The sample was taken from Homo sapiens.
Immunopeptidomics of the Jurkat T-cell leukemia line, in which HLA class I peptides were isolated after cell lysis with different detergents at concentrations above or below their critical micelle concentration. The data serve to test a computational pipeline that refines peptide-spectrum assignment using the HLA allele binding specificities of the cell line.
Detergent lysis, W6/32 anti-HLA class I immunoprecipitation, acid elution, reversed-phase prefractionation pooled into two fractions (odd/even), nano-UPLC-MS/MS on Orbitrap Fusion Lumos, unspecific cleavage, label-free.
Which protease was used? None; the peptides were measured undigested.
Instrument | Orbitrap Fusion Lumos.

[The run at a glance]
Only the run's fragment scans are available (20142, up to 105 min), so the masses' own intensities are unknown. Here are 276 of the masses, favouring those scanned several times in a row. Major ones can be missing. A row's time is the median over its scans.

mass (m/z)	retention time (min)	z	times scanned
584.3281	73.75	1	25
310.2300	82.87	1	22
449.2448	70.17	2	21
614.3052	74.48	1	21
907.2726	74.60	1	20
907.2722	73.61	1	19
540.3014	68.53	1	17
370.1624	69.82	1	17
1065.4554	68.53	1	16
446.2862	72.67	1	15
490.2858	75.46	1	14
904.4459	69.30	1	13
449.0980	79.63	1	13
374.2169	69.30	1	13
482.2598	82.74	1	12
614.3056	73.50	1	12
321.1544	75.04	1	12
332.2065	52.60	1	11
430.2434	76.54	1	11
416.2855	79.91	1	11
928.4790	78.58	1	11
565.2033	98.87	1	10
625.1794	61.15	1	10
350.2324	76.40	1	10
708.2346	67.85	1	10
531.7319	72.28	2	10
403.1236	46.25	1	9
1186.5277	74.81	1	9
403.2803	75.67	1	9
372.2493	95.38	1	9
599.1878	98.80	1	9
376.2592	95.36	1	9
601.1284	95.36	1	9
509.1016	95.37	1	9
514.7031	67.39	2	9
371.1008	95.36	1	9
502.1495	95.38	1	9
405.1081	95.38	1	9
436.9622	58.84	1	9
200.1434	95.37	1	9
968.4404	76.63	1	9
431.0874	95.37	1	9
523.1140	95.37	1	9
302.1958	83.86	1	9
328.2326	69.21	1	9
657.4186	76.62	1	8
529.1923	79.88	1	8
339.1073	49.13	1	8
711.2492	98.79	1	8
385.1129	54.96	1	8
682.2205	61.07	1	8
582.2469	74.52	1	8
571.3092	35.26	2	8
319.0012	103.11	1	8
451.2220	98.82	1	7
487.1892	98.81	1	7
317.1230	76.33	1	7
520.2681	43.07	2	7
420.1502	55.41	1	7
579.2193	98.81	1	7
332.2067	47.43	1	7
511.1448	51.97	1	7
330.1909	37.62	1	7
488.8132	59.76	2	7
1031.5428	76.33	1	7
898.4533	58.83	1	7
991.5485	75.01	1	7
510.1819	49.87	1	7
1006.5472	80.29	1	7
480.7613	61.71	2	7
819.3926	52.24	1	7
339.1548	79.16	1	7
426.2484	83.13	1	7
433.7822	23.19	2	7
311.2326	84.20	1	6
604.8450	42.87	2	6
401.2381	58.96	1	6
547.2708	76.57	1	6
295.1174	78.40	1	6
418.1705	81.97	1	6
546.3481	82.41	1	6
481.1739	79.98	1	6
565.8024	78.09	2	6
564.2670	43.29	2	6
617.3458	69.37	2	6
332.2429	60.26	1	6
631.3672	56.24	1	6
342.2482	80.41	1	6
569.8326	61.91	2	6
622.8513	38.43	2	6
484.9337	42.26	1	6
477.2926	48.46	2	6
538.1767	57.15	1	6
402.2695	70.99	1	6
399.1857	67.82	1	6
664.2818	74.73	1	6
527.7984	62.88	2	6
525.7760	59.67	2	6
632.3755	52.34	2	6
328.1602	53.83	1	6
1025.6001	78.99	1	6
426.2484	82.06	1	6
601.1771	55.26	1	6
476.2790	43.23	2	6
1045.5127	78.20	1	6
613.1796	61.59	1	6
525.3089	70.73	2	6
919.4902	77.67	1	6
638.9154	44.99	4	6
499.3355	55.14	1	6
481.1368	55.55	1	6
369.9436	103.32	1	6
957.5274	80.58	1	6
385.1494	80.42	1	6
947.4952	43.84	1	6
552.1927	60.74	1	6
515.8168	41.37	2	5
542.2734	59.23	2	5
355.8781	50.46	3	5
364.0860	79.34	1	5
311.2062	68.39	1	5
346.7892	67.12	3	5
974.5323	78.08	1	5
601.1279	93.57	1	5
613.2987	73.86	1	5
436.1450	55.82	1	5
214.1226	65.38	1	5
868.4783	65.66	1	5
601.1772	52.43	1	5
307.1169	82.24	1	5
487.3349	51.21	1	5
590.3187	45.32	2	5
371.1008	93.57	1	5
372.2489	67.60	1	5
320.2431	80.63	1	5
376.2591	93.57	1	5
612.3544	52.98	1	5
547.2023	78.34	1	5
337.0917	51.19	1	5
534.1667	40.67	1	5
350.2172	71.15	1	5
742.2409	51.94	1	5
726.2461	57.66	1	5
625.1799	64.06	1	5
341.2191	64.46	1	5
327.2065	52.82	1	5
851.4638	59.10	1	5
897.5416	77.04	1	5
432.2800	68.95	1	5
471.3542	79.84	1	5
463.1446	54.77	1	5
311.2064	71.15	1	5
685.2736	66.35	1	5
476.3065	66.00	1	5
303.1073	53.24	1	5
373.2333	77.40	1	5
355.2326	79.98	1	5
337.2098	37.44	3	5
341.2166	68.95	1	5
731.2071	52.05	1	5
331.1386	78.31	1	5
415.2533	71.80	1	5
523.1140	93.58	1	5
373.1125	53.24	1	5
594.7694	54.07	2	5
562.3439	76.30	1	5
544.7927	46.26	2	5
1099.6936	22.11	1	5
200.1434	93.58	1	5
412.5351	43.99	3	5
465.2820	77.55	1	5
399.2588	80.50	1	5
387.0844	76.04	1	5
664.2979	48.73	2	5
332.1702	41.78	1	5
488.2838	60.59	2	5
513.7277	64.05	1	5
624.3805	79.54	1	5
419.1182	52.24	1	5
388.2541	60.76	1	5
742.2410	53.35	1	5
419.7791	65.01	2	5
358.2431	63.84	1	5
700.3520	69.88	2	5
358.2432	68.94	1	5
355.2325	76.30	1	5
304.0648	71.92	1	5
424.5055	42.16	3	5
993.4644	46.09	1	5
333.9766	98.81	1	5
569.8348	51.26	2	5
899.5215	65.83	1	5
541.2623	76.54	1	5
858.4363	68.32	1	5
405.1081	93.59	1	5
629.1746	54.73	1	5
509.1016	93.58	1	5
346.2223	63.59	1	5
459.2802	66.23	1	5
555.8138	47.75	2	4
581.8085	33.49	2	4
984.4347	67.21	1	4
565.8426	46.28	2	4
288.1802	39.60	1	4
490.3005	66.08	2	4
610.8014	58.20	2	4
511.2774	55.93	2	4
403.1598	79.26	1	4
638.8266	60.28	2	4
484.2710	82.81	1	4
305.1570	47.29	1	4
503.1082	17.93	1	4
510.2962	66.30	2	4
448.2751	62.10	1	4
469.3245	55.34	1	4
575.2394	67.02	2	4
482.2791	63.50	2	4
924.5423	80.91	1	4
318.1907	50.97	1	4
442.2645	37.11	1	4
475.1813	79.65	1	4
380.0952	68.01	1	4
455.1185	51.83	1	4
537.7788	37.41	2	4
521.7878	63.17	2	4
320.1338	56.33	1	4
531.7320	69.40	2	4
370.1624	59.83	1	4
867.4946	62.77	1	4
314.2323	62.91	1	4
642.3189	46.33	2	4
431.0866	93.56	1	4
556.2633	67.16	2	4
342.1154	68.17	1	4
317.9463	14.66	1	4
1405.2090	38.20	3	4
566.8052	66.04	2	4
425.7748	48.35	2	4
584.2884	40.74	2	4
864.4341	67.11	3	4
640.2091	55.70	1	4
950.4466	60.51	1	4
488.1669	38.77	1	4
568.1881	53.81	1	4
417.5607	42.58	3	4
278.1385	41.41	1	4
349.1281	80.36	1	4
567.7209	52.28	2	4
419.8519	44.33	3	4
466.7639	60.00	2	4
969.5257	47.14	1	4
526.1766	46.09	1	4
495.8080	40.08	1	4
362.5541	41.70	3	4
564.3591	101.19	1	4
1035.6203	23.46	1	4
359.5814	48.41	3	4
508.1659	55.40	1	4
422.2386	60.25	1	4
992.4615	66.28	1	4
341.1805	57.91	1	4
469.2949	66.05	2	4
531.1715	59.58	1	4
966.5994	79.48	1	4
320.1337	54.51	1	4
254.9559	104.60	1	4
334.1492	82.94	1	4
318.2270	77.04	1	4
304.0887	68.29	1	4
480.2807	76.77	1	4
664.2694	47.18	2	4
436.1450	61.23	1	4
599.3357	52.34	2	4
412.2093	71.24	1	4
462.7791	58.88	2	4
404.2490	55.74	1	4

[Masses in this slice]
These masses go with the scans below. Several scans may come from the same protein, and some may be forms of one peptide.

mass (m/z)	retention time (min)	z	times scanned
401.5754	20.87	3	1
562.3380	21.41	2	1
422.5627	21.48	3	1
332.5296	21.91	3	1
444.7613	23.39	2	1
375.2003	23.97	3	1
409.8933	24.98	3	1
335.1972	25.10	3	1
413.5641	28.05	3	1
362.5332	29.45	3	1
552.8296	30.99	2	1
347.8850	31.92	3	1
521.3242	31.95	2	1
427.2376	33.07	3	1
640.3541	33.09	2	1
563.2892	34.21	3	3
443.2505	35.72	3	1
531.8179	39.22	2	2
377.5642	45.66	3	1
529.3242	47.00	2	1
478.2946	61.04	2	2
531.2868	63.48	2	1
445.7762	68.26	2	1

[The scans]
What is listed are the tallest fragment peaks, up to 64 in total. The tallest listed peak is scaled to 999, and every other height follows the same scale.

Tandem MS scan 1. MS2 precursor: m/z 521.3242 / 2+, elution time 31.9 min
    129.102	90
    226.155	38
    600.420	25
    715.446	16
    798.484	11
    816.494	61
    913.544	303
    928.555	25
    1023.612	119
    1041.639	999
Identified fragments:
y5 600.42
y6 +D 715.45
y7 +T 816.49
y8 +P 913.54
b2 +KP 226.16
y7-H2O 798.48
precursor 1041.64
Match: KPTDKLRAL
Confidence: 99%
From: Pyridoxal-dependent decarboxylase domain-containing protein 1 (PDXDC1, Q6P996) (or a close relative)

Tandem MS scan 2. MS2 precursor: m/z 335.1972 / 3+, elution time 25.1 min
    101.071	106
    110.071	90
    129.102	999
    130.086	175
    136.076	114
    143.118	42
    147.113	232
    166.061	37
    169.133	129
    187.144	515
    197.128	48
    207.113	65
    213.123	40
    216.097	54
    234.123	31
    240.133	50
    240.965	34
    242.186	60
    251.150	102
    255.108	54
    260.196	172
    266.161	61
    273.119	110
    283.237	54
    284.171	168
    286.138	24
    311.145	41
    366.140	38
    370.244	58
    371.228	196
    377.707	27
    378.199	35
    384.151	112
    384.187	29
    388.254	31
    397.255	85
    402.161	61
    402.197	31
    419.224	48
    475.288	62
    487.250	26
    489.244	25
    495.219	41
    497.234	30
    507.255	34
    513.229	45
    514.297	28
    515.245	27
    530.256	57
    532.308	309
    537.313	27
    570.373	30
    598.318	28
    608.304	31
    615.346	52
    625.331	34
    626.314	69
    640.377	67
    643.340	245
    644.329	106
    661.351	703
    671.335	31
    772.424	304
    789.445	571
Identified fragments:
y1 +K 147.11
y2 +L 260.20
y3 +Q 388.25
y4 +S 475.29
y5 +G 532.31
y6 +E 661.35
y7 +K 789.45
y1-H2O 129.10
y1-NH3 130.09
y2-H2O 242.19
y3-H2O 370.24
y3-NH3 371.23
y5-H2O 514.30
y6-H2O 643.34
y6-NH3 644.33
y7-NH3 772.42
b2-H2O 197.13
b6-H2O 598.32
a2 187.14
internal-SQ 216.10
internal-GSQ-H2O 255.11
internal-GSQ 273.12
internal-EGSQ 402.16
internal-KEGS 402.20
immonium Q 101.07
Match: TIKEGSQLK
Confidence: 99%
From: NHP2-like protein 1 (SNU13, P55769)

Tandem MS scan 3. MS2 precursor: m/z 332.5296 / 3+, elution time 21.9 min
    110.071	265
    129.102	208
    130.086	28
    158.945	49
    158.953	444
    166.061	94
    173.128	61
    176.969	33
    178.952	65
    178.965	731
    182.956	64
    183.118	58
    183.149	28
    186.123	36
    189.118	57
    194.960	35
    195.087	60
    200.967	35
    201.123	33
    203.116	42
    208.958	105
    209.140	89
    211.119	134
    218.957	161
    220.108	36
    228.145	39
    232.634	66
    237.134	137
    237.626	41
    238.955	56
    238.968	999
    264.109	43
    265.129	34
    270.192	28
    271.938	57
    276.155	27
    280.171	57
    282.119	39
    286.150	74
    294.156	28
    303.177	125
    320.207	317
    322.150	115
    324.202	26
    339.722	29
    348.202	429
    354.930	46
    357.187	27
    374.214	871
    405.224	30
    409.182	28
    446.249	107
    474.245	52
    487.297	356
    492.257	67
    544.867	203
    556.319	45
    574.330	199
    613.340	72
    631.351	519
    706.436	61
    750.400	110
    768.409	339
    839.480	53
Identified fragments:
y3 +RAG 303.18
y4 +A 374.21
y5 +L 487.30
y6 +S 574.33
y7 +G 631.35
y8 +H 768.41
b3++ +KVH 183.12
y3-NH3 286.15
y4-NH3 357.19
y6-H2O 556.32
y7-H2O 613.34
y8-H2O 750.40
b3-NH3 348.20
b4-NH3 405.22
b4-NH3++ 203.12
b5-NH3 492.26
internal-SL-CO 173.13
internal-HG 195.09
internal-SL 201.12
internal-VH-CO 209.14
internal-AR 228.15
internal-VH 237.13
internal-HGS-H2O 264.11
internal-HGS 282.12
internal-VHG 294.16
immonium H 110.07
Match: KVHGSLARAG
Confidence: 99%
From: Ubiquitin-like FUBI-ribosomal protein eS30 fusion protein (FAU, P62861)

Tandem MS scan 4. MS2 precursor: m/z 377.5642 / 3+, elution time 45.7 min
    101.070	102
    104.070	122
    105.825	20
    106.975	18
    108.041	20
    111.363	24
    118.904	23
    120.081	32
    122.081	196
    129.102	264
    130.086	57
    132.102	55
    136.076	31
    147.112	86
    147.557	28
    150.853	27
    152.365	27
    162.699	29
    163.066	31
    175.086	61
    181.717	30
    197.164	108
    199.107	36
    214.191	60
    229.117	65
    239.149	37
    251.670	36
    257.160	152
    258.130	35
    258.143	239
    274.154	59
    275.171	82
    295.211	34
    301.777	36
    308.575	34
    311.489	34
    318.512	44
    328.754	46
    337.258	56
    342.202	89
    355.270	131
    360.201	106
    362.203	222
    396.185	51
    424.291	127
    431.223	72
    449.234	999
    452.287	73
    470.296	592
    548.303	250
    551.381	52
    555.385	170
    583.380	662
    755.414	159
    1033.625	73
Identified fragments:
y1 +K 147.11
y2 +Q 275.17
y3 +S 362.20
y4 +S 449.23
y5 +V 548.30
b3 +KLI 355.27
b4 +D 470.30
b5 +I 583.38
y1-H2O 129.10
y1-NH3 130.09
y2-H2O 257.16
y2-NH3 258.14
y4-H2O 431.22
b3-H2O 337.26
b4-H2O 452.29
a2 214.19
a5 555.39
internal-ID 229.12
internal-LID 342.20
immonium Q 101.07
Match: KLIDIVSSQK
Confidence: 99%
From: Serine/threonine-protein kinase Chk1 (CHEK1, O14757)

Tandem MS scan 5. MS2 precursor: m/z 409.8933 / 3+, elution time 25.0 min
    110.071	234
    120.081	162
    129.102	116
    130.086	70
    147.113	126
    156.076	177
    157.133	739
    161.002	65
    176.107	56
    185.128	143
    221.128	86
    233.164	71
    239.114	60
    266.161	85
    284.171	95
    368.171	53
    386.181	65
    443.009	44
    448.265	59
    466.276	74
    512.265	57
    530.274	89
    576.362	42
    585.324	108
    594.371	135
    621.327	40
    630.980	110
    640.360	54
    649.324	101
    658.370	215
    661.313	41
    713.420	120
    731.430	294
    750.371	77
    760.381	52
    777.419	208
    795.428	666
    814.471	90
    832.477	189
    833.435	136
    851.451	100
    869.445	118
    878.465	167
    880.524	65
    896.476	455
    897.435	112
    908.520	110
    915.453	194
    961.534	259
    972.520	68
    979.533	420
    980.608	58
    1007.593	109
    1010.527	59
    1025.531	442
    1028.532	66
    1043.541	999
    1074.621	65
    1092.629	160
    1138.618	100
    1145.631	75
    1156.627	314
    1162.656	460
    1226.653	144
Identified fragments:
y1 +K 147.11
y2 +H 284.17
y4 +M[Oxidation]V 530.27
y5 +K 658.37
y6 +H 795.43
y7 +T 896.48
y8 +F 1043.54
y9 +L 1156.63
b2 +AL 185.13
y1-H2O 129.10
y1-NH3 130.09
y2-H2O 266.16
y4-CH4SO 466.28
y4-H2O 512.27
y5-CH4SO 594.37
y6-CH4SO 731.43
y7-CH4SO 832.48
y7-H2O 878.47
y8-H2O 1025.53
y9-CH4SO 1092.63
y9-H2O 1138.62
a2 157.13
internal-TH 239.11
internal-FTH-H2O 368.17
internal-FTH 386.18
immonium H 110.07
immonium F 120.08
Match: ALFTHKM[Oxidation]VHK
Confidence: 99%
From: Zinc finger Y-chromosomal protein (ZFY, P08048) (or a close relative)

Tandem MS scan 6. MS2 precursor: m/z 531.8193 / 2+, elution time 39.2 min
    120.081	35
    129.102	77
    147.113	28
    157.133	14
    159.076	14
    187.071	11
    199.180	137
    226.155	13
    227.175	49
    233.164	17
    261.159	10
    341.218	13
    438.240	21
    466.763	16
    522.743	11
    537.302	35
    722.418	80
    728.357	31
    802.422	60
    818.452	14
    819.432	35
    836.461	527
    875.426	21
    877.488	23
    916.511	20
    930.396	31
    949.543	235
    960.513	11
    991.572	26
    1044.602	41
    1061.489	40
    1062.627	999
Identified fragments:
y1 +K 147.11
y5 537.30
y7 +GK 722.42
y8 +N 836.46
y9 +L 949.54
b2 +LL 227.18
b3 +N 341.22
y1-H2O 129.10
y8-H2O 818.45
y8-NH3 819.43
y9-NH3++ 466.76
a2 199.18
precursor 1062.63
immonium F 120.08
Match: LLNGKVGSFK
Confidence: 99%
From: SAM and SH3 domain-containing protein 3 (SASH3, O75995)

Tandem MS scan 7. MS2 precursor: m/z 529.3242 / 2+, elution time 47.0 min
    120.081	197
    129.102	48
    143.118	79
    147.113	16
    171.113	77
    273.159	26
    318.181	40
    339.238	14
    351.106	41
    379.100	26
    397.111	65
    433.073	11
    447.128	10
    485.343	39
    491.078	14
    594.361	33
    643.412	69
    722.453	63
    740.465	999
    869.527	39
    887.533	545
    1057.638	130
Identified fragments:
y1 +K 147.11
y4 +PLK 485.34
y6 +GT 643.41
y7 +P 740.47
y8 +F 887.53
b2 +GI 171.11
b3 +F 318.18
y1-H2O 129.10
y7-H2O 722.45
y8-H2O 869.53
a2 143.12
precursor 1057.64
internal-PLK 339.24
internal-PGTPLK 594.36
immonium F 120.08
Match: GIFPGTPLKK
Confidence: 99%
From: Proline and serine-rich protein 1 (PROSER1, Q86XN7)

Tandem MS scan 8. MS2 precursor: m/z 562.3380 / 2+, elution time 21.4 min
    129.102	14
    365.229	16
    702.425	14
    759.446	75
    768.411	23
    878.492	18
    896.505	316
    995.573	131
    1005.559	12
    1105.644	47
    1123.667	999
Against scan 3, the neutral mass is about 128.09 Da heavier. Shifted by that mass: that scan's y6 to 702.43 (y7 here), y7 to 759.45 (y8 here), y8 to 896.51 (y9 here).
Identified fragments:
y7 702.43
y8 +G 759.45
y9 +H 896.51
y10 +V 995.57
b3 +KVH 365.23
y1-H2O 129.10
y9-H2O 878.49
precursor 1123.67
Match: KVHGSLARAGK
Confidence: 90%
From: Ubiquitin-like FUBI-ribosomal protein eS30 fusion protein (FAU, P62861)

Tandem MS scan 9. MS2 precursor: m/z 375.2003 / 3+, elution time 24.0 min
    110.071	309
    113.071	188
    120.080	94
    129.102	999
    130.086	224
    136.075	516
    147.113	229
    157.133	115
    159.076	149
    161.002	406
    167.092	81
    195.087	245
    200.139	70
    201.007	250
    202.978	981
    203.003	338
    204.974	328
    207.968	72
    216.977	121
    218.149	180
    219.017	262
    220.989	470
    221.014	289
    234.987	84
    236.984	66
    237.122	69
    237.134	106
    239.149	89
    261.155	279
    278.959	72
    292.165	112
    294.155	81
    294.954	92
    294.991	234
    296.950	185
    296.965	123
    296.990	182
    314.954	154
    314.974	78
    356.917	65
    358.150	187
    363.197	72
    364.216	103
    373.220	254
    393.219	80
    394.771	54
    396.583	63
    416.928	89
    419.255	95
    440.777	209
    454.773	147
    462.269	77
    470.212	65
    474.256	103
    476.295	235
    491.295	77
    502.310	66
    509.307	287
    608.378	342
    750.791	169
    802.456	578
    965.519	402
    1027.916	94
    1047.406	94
Identified fragments:
y1 +K 147.11
y2 +A 218.15
y4 +YK 509.31
y5 +V 608.38
y6++ +H 373.22
y7 +G 802.46
y8 +Y 965.52
b2 +GT 159.08
y1-H2O 129.10
y1-NH3 130.09
y2-H2O 200.14
y4-H2O 491.30
y7-NH3++ 393.22
internal-GHV 294.16
internal-YGH 358.15
internal-VYKA 462.27
immonium H 110.07
immonium Y 136.08
Match: GTYGHVYKAK
Confidence: 99%
From: Cyclin-dependent kinase 8 (CDK8, P49336)

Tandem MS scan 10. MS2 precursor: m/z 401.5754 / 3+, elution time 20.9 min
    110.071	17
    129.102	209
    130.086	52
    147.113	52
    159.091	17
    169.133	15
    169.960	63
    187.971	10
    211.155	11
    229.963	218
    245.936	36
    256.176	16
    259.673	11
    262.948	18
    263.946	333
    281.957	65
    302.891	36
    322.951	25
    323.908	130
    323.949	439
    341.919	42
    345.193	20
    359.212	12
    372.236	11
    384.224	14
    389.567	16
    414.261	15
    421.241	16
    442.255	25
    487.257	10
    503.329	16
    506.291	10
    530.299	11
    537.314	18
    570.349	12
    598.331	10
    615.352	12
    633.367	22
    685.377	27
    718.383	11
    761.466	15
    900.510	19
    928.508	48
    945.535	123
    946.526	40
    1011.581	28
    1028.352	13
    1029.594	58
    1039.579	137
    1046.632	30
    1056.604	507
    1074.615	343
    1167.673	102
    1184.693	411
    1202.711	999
Identified fragments:
y1 +K 147.11
y4++ +RSK 259.67
y5 +D 633.37
y6 +K 761.47
b2 +RV 256.18
b3 +W 442.26
b4 +K 570.35
b5 +D 685.38
b6++ +R 421.24
b7 +S 928.51
b8 +K 1056.60
y1-H2O 129.10
y1-NH3 130.09
y5-H2O 615.35
b8-NH3 1039.58
a3 414.26
a7 900.51
precursor 1202.71
internal-RSK 372.24
internal-KDRS 487.26
immonium W 159.09
Match: RVWKDRSKK
Confidence: 99%
From: Coiled-coil domain-containing protein 86 (CCDC86, Q9H6F5)

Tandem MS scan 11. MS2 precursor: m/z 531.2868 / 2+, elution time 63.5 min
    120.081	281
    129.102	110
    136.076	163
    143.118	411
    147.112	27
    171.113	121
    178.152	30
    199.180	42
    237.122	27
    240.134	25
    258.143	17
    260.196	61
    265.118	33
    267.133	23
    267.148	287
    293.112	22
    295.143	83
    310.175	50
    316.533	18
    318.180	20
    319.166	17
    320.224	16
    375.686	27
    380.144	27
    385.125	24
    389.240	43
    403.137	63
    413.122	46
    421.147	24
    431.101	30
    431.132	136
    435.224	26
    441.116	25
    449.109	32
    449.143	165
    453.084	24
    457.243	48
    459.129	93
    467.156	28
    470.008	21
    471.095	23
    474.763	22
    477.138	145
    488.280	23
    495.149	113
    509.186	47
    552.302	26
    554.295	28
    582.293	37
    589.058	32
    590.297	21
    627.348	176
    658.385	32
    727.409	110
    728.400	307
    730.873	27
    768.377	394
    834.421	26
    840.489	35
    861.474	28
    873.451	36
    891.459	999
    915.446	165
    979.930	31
Identified fragments:
y1 +K 147.11
y2 +Y 310.18
y3 +F 457.24
y5 +GL 627.35
y6 +T 728.40
y7 +Y 891.46
b2 +AV 171.11
b4 +YT 435.22
y1-H2O 129.10
y7-H2O 873.45
a2 143.12
internal-YT-CO 237.12
internal-YT 265.12
internal-GLF 318.18
immonium F 120.08
immonium Y 136.08
Match: AVYTGLFYK
Confidence: 99%
From: Nucleoside diphosphate-linked moiety X motif 6 (NUDT6, P53370)
Further peaks fit a co-eluting peptide: FFSEYEKL (2+), giving y2 260.20, b2 295.14, y3 389.24, y4 552.30, y6 768.38, y7 915.45

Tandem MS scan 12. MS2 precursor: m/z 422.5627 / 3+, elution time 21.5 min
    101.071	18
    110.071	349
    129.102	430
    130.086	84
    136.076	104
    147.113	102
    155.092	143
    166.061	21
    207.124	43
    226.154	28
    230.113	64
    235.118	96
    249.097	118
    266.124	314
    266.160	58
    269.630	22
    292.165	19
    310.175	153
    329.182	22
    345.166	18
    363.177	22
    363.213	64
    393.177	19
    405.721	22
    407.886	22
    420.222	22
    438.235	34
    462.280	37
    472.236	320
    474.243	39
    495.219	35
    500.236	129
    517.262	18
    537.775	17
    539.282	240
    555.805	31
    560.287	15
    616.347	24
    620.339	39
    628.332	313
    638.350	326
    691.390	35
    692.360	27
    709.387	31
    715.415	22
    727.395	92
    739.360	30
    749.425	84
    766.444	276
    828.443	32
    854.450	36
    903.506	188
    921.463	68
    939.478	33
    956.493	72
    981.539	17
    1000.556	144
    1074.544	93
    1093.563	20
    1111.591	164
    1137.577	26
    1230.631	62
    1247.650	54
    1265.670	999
Identified fragments:
y1 +K 147.11
y2 +Y 310.18
y3 +Q 438.24
y4 +T 539.28
y5 +V 638.35
y6 +K 766.44
y7 +H 903.51
y8 +P 1000.56
b2 +HQ 266.12
b3 +P 363.18
b4 +H 500.24
b5 +K 628.33
b6 +V 727.40
b7 +T 828.44
b9++ +QY 560.29
y1-H2O 129.10
y1-NH3 130.09
y2-H2O 292.17
y3-H2O 420.22
y5-H2O 620.34
y6-NH3 749.43
y9-NH3 1111.59
y9-H2O++ 555.81
b2-NH3 249.10
b3-H2O 345.17
b6-H2O 709.39
b7-H2O++ 405.72
b8-NH3 939.48
precursor 1265.67
internal-PH-CO 207.12
internal-TQ 230.11
internal-PH 235.12
internal-HK 266.16
internal-VTQ 329.18
internal-PHK 363.21
internal-TQY 393.18
internal-PHKV 462.28
internal-PHKVTQ 691.39
immonium Q 101.07
immonium H 110.07
immonium Y 136.08
Match: HQPHKVTQYK
Confidence: 99%
From: Large ribosomal subunit protein eL42 (RPL36A, P83881) (or a close relative)

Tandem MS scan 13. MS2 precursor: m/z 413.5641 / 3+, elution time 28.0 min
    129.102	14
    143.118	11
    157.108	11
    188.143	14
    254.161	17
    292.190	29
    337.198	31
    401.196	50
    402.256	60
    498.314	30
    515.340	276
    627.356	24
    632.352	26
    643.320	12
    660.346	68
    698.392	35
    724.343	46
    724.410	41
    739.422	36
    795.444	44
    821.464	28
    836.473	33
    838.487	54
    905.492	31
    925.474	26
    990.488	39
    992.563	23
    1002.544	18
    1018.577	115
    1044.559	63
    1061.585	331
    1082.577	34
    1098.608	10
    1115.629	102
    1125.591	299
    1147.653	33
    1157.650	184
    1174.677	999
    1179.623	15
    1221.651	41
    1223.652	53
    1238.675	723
Identified fragments:
y4 515.34
y7 +PPE 838.49
y9 +PM[Oxidation] 1082.58
b2 +RP 254.16
b3 +M[Oxidation] 401.20
b6 +PPE 724.34
y4-NH3 498.31
y5-NH3 627.36
y6-NH3 724.41
y7-NH3 821.46
y9-CH4SO 1018.58
b3-CH4SO 337.20
b6-CH4SO 660.35
precursor 1238.68
Match: RPM[Oxidation]PPEARRL
Confidence: 90%
From: BCL-6 corepressor (BCOR, Q6W2J9)

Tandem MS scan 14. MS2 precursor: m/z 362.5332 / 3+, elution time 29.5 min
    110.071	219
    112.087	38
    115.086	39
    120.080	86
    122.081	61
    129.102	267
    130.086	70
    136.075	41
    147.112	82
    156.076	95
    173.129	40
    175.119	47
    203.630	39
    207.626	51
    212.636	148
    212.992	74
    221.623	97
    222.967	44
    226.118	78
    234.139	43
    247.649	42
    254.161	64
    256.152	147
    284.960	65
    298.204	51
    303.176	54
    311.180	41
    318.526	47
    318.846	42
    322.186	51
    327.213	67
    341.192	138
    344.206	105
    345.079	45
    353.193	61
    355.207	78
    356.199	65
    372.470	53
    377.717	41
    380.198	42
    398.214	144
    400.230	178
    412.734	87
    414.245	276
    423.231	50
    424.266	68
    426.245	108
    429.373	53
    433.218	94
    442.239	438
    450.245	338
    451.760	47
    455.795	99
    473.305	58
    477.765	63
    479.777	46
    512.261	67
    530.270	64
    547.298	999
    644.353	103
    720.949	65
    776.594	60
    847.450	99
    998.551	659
Identified fragments:
y2 +RF 322.19
y3 +Q 450.25
y4 +P 547.30
y5 +P 644.35
y8 +PRT 998.55
b3 +SPR 341.19
b4 +T 442.24
b4++ 221.62
y3-NH3 433.22
y4-NH3 530.27
a4 414.25
internal-PQ 226.12
internal-PR 254.16
internal-PRT 355.21
immonium R-NH3 112.09
immonium F 120.08
Match: SPRTPPQRF
Confidence: 99%
From: UBX domain-containing protein 2B (UBXN2B, Q14CS0)

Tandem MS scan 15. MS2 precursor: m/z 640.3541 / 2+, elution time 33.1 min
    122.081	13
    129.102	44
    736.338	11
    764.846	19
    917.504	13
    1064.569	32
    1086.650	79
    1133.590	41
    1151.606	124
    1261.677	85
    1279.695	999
Identified fragments:
y8 917.50
y9 +F 1064.57
y10 +S 1151.61
b10 1133.59
y1-H2O 129.10
precursor 1279.70
Match: KSFEDRVGTIK
Confidence: 90%
From: Tumor protein D54 (TPD52L2, O43399)

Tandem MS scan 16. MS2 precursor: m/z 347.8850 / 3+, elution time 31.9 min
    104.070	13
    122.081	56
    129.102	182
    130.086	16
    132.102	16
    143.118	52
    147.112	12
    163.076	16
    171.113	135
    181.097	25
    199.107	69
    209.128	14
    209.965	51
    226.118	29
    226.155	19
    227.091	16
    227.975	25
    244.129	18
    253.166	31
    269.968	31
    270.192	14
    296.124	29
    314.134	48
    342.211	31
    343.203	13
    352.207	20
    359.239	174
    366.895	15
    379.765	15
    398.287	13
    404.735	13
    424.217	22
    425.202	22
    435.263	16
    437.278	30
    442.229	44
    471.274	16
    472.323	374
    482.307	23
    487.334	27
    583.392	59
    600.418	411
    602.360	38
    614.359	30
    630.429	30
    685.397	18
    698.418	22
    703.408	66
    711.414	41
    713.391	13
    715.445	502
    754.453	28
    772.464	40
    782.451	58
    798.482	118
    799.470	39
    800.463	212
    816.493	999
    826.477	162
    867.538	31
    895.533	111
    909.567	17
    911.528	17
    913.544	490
Same neutral mass as scan 1, in a different charge state and at about the same time. Shared peaks include scan 1's b2, y5, y6, y7 and y8.
Identified fragments:
y1 +L 132.10
y3 +RA 359.24
y4 +L 472.32
y5 +K 600.42
y6 +D 715.45
y7 +T 816.49
y8 +P 913.54
b2 +KP 226.16
b4 +TD 442.23
b6++ +KL 342.21
y5-NH3 583.39
y6-NH3 698.42
y7-H2O 798.48
y7-NH3 799.47
y8-H2O 895.53
b2-NH3 209.13
b4-H2O 424.22
b4-NH3 425.20
internal-PT-CO 171.11
internal-PT-H2O 181.10
internal-PT 199.11
internal-DK 244.13
internal-LR 270.19
internal-PTD-H2O 296.12
internal-PTD 314.13
internal-KLR 398.29
internal-PTDKLR 711.41
Match: KPTDKLRAL
Confidence: 99%
From: Pyridoxal-dependent decarboxylase domain-containing protein 1 (PDXDC1, Q6P996) (or a close relative)

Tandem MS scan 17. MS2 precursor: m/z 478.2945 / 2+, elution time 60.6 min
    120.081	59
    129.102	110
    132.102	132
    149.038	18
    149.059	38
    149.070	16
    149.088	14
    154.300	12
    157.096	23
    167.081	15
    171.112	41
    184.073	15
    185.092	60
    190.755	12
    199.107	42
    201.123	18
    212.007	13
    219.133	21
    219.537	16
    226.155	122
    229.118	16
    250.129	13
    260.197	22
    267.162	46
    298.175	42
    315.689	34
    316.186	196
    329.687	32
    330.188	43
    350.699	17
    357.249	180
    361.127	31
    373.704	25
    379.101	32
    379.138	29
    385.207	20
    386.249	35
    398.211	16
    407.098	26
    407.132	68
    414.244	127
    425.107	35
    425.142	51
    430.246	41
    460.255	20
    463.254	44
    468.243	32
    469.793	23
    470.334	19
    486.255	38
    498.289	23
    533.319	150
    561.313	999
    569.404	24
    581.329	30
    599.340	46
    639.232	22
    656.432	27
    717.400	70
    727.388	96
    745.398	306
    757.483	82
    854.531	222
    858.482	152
Identified fragments:
y1 +L 132.10
y2 +K 260.20
y3 +P 357.25
y4 +I 470.33
y5 +V 569.40
y6 +S 656.43
y7 +T 757.48
y8 +P 854.53
b2 +TP 199.11
b5 +TSV 486.26
b6 +I 599.34
b5-H2O 468.24
b6-H2O 581.33
a2 171.11
internal-PTSV 385.21
internal-PTSVI 498.29
Match: TPTSVIPKL
Confidence: 99%
From: Phosphatase and actin regulator 4 (PHACTR4, Q8IZ21)

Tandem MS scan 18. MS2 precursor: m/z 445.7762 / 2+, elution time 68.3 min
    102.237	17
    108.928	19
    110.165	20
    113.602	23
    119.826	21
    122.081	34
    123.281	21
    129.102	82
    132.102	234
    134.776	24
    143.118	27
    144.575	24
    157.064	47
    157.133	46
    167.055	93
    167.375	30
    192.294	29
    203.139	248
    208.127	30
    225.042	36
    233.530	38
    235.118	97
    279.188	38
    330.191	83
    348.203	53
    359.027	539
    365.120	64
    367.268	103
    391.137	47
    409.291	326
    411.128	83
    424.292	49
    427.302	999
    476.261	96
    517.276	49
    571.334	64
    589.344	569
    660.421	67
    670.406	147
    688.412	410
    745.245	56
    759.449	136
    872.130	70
Identified fragments:
y1 +L 132.10
y2 +A 203.14
b2 +HP 235.12
b3 +L 348.20
b5 +AG 476.26
b6 +I 589.34
b7 +V 688.41
b8 +A 759.45
b3-H2O 330.19
b6-H2O 571.33
b7-H2O 670.41
a7 660.42
Match: HPLAGIVAL
Confidence: 99%
From: Acyl-protein thioesterase 2 (LYPLA2, O95372)

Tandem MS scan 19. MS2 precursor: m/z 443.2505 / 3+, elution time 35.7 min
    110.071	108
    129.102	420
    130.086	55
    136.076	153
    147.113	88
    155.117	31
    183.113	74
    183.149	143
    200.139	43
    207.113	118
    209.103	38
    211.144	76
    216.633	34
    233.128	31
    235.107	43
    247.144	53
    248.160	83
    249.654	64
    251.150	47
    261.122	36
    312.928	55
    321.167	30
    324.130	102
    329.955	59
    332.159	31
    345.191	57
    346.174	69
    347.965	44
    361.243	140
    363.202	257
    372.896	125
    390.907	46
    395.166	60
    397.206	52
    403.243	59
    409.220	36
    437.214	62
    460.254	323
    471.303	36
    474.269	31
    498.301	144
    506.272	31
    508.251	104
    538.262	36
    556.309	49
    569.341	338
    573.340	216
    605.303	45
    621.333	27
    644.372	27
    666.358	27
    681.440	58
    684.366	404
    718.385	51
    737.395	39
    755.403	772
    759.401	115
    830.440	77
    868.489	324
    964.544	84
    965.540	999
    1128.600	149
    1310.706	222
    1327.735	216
Identified fragments:
y1 +K 147.11
y2 +T 248.16
y3 +L 361.24
y4 +H 498.30
y4++ 249.65
y5 +A 569.34
y6 +D 684.37
y7 +A 755.40
y8 +L 868.49
y9 +P 965.54
y10 +Y 1128.60
b2 +KA 200.14
b3 +Y 363.20
b4 +P 460.25
b5 +L 573.34
b6 +A 644.37
b7 +D 759.40
b8 +A 830.44
y1-H2O 129.10
y1-NH3 130.09
y6-H2O 666.36
y7-H2O 737.40
y9-H2O++ 474.27
b2-NH3 183.11
b3-H2O 345.19
b3-NH3 346.17
b5-NH3 556.31
precursor 1327.74
internal-PL-CO 183.15
internal-AY-CO 207.11
internal-AH 209.10
internal-PL 211.14
internal-YP-CO 233.13
internal-AY 235.11
internal-HL 251.15
internal-YP 261.12
internal-DAH 324.13
internal-AYP 332.16
internal-ADAH 395.17
internal-PLAD 397.21
internal-DAHL 437.21
internal-PLADAH 605.30
immonium H 110.07
immonium Y 136.08
Match: KAYPLADAHLTK
Confidence: 99%
From: NHP2-like protein 1 (SNU13, P55769)

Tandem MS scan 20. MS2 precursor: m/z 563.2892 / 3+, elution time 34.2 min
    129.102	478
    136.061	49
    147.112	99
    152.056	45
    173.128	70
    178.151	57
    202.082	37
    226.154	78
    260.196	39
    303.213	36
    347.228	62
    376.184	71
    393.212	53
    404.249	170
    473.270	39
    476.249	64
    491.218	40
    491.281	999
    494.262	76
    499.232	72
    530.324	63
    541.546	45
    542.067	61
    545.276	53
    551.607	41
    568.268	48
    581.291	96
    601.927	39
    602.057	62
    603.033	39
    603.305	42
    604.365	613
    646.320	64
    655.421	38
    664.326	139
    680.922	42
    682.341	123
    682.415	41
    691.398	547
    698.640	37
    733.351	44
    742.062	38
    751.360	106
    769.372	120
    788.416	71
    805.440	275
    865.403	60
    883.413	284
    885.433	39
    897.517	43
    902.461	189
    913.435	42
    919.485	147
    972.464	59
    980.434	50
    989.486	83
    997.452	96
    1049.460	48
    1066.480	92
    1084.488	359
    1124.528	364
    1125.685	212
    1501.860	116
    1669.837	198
Identified fragments:
y1 +K 147.11
y2 +L 260.20
y3 +S 347.23
y4 +G 404.25
y5 +S 491.28
y6 +I 604.37
y7 +S 691.40
y8 +N 805.44
y9 +N 919.49
b3 +KTY 393.21
b4 +T 494.26
b5 +S 581.29
b6 +T 682.34
b7 +S 769.37
b8 +N 883.41
b9 +N 997.45
b9++ 499.23
b10 +S 1084.49
y1-H2O 129.10
y5-H2O 473.27
y8-NH3 788.42
y9-NH3 902.46
y10-NH3 989.49
y11-H2O++ 545.28
b3-NH3 376.18
b4-H2O 476.25
b6-H2O 664.33
b7-H2O 751.36
b8-H2O 865.40
b9-NH3 980.43
b10-H2O 1066.48
internal-SN 202.08
Match: KTYTSTSNNSISGSLK
Confidence: 99%
From: Protein AF-10 (MLLT10, P55197)

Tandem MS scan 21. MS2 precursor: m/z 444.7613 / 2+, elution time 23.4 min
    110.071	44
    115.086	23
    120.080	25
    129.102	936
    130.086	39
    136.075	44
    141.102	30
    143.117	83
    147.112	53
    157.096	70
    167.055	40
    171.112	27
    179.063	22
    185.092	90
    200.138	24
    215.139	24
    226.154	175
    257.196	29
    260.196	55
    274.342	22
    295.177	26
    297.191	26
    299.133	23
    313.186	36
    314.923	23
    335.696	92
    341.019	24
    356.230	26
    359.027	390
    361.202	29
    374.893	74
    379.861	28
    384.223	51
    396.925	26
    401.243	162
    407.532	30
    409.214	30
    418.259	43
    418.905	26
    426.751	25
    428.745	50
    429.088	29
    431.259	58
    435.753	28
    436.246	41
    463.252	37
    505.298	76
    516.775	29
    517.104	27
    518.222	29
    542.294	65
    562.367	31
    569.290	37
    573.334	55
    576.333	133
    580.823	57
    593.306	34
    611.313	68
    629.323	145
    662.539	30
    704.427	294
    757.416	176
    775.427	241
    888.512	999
Identified fragments:
y2 +KL 260.20
y5 +GTS 505.30
y6 +A 576.33
y7 +K 704.43
y8++ +P 401.24
b2 +SP 185.09
b3 +K 313.19
b4 +A 384.22
b6 +GT 542.29
b7 +S 629.32
b8 +K 757.42
b3-H2O 295.18
b7-H2O 611.31
a2 157.10
a4 356.23
precursor-H2O++ 435.75
precursor-NH3++ 436.25
precursor 888.51
internal-PKA 297.19
Match: SPKAGTSKL
Confidence: 99%
From: E3 ubiquitin-protein ligase Topors (TOPORS, Q9NS56)

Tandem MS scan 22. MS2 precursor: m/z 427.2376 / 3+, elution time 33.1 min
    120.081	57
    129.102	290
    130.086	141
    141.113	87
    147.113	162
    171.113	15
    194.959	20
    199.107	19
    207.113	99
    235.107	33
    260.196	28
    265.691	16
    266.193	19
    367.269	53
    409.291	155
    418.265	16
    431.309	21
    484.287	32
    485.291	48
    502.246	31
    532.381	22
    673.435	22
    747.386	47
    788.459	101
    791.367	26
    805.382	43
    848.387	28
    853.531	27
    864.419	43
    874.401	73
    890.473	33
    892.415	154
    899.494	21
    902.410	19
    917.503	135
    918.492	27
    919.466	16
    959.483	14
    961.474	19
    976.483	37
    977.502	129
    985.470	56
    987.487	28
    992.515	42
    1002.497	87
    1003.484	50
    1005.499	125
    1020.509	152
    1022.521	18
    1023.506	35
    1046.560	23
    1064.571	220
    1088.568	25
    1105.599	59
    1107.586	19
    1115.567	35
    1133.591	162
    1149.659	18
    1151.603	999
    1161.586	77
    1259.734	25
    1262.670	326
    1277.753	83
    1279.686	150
The same neutral mass as scan 15, in a different charge state and at about the same time. The peaks in common include that scan's b10, y8, y9 and y10.
Identified fragments:
y1 +K 147.11
y2 +I 260.20
y4 +GT 418.27
y6 +RV 673.44
y7 +D 788.46
y8 +E 917.50
y9 +F 1064.57
y10 +S 1151.60
b8 919.47
b9 +T 1020.51
b10 +I 1133.59
y1-H2O 129.10
y1-NH3 130.09
y8-H2O 899.49
y9-H2O 1046.56
b2-NH3 199.11
b9-H2O 1002.50
b9-NH3 1003.48
b9-NH3++ 502.25
a9 992.52
a10 1105.60
internal-SF-CO 207.11
internal-SF 235.11
immonium F 120.08
Match: KSFEDRVGTIK
Confidence: 99%
From: Tumor protein D54 (TPD52L2, O43399)

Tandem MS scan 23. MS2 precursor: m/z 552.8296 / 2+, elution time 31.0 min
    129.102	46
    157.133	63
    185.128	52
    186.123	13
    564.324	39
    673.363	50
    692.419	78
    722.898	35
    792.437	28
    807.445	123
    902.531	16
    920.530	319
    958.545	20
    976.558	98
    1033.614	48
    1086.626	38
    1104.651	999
Identified fragments:
y4 564.32
y5 +K 692.42
y6 +D 807.45
y7 +L 920.53
y8 +I 1033.61
b2 +AI 185.13
b8 958.55
y1-H2O 129.10
a2 157.13
precursor 1104.65
Match: AILDKNFRK
Confidence: 99%
From: General transcription factor 3C polypeptide 3 (GTF3C3, Q9Y5Q9)

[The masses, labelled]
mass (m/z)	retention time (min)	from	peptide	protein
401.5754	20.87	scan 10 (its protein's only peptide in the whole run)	RVWKDRSKK	CCDC86 (rests on one peptide)
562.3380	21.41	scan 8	KVHGSLARAGK	FAU
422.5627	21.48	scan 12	HQPHKVTQYK	RPL36A (or a close relative)
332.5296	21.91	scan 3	KVHGSLARAG	FAU
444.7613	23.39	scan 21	SPKAGTSKL	TOPORS
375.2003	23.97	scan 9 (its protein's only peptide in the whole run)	GTYGHVYKAK	CDK8 (rests on one peptide)
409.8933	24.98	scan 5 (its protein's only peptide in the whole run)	ALFTHKM[Oxidation]VHK	ZFY (or a close relative) (rests on one peptide)
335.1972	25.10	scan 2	TIKEGSQLK	SNU13
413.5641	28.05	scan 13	RPM[Oxidation]PPEARRL	BCOR
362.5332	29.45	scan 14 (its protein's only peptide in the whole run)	SPRTPPQRF	UBXN2B (rests on one peptide)
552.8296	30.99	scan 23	AILDKNFRK	GTF3C3
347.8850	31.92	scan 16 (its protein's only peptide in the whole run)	KPTDKLRAL	PDXDC1 (or a close relative) (rests on one peptide)
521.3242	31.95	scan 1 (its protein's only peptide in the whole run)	KPTDKLRAL	PDXDC1 (or a close relative) (rests on one peptide)
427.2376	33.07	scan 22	KSFEDRVGTIK	TPD52L2
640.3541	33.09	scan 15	KSFEDRVGTIK	TPD52L2
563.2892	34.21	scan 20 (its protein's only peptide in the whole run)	KTYTSTSNNSISGSLK	MLLT10 (rests on one peptide)
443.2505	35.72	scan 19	KAYPLADAHLTK	SNU13
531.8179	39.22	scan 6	LLNGKVGSFK	SASH3
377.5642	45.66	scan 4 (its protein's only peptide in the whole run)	KLIDIVSSQK	CHEK1 (rests on one peptide)
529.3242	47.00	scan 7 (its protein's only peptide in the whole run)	GIFPGTPLKK	PROSER1 (rests on one peptide)
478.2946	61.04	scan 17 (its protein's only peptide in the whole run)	TPTSVIPKL	PHACTR4 (rests on one peptide)
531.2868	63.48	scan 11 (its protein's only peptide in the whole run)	AVYTGLFYK	NUDT6 (rests on one peptide)
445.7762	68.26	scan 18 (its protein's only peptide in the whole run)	HPLAGIVAL	LYPLA2 (rests on one peptide)

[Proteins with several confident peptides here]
- Scans 2 and 19: 2 peptides of NHP2-like protein 1 (SNU13, P55769). These scans cover residues 9-20 and 105-113 of its 128 residues.
- Scans 3 and 8: 2 peptides of Ubiquitin-like FUBI-ribosomal protein eS30 fusion protein (FAU, P62861). These scans cover residues 75-85 of its 133 residues.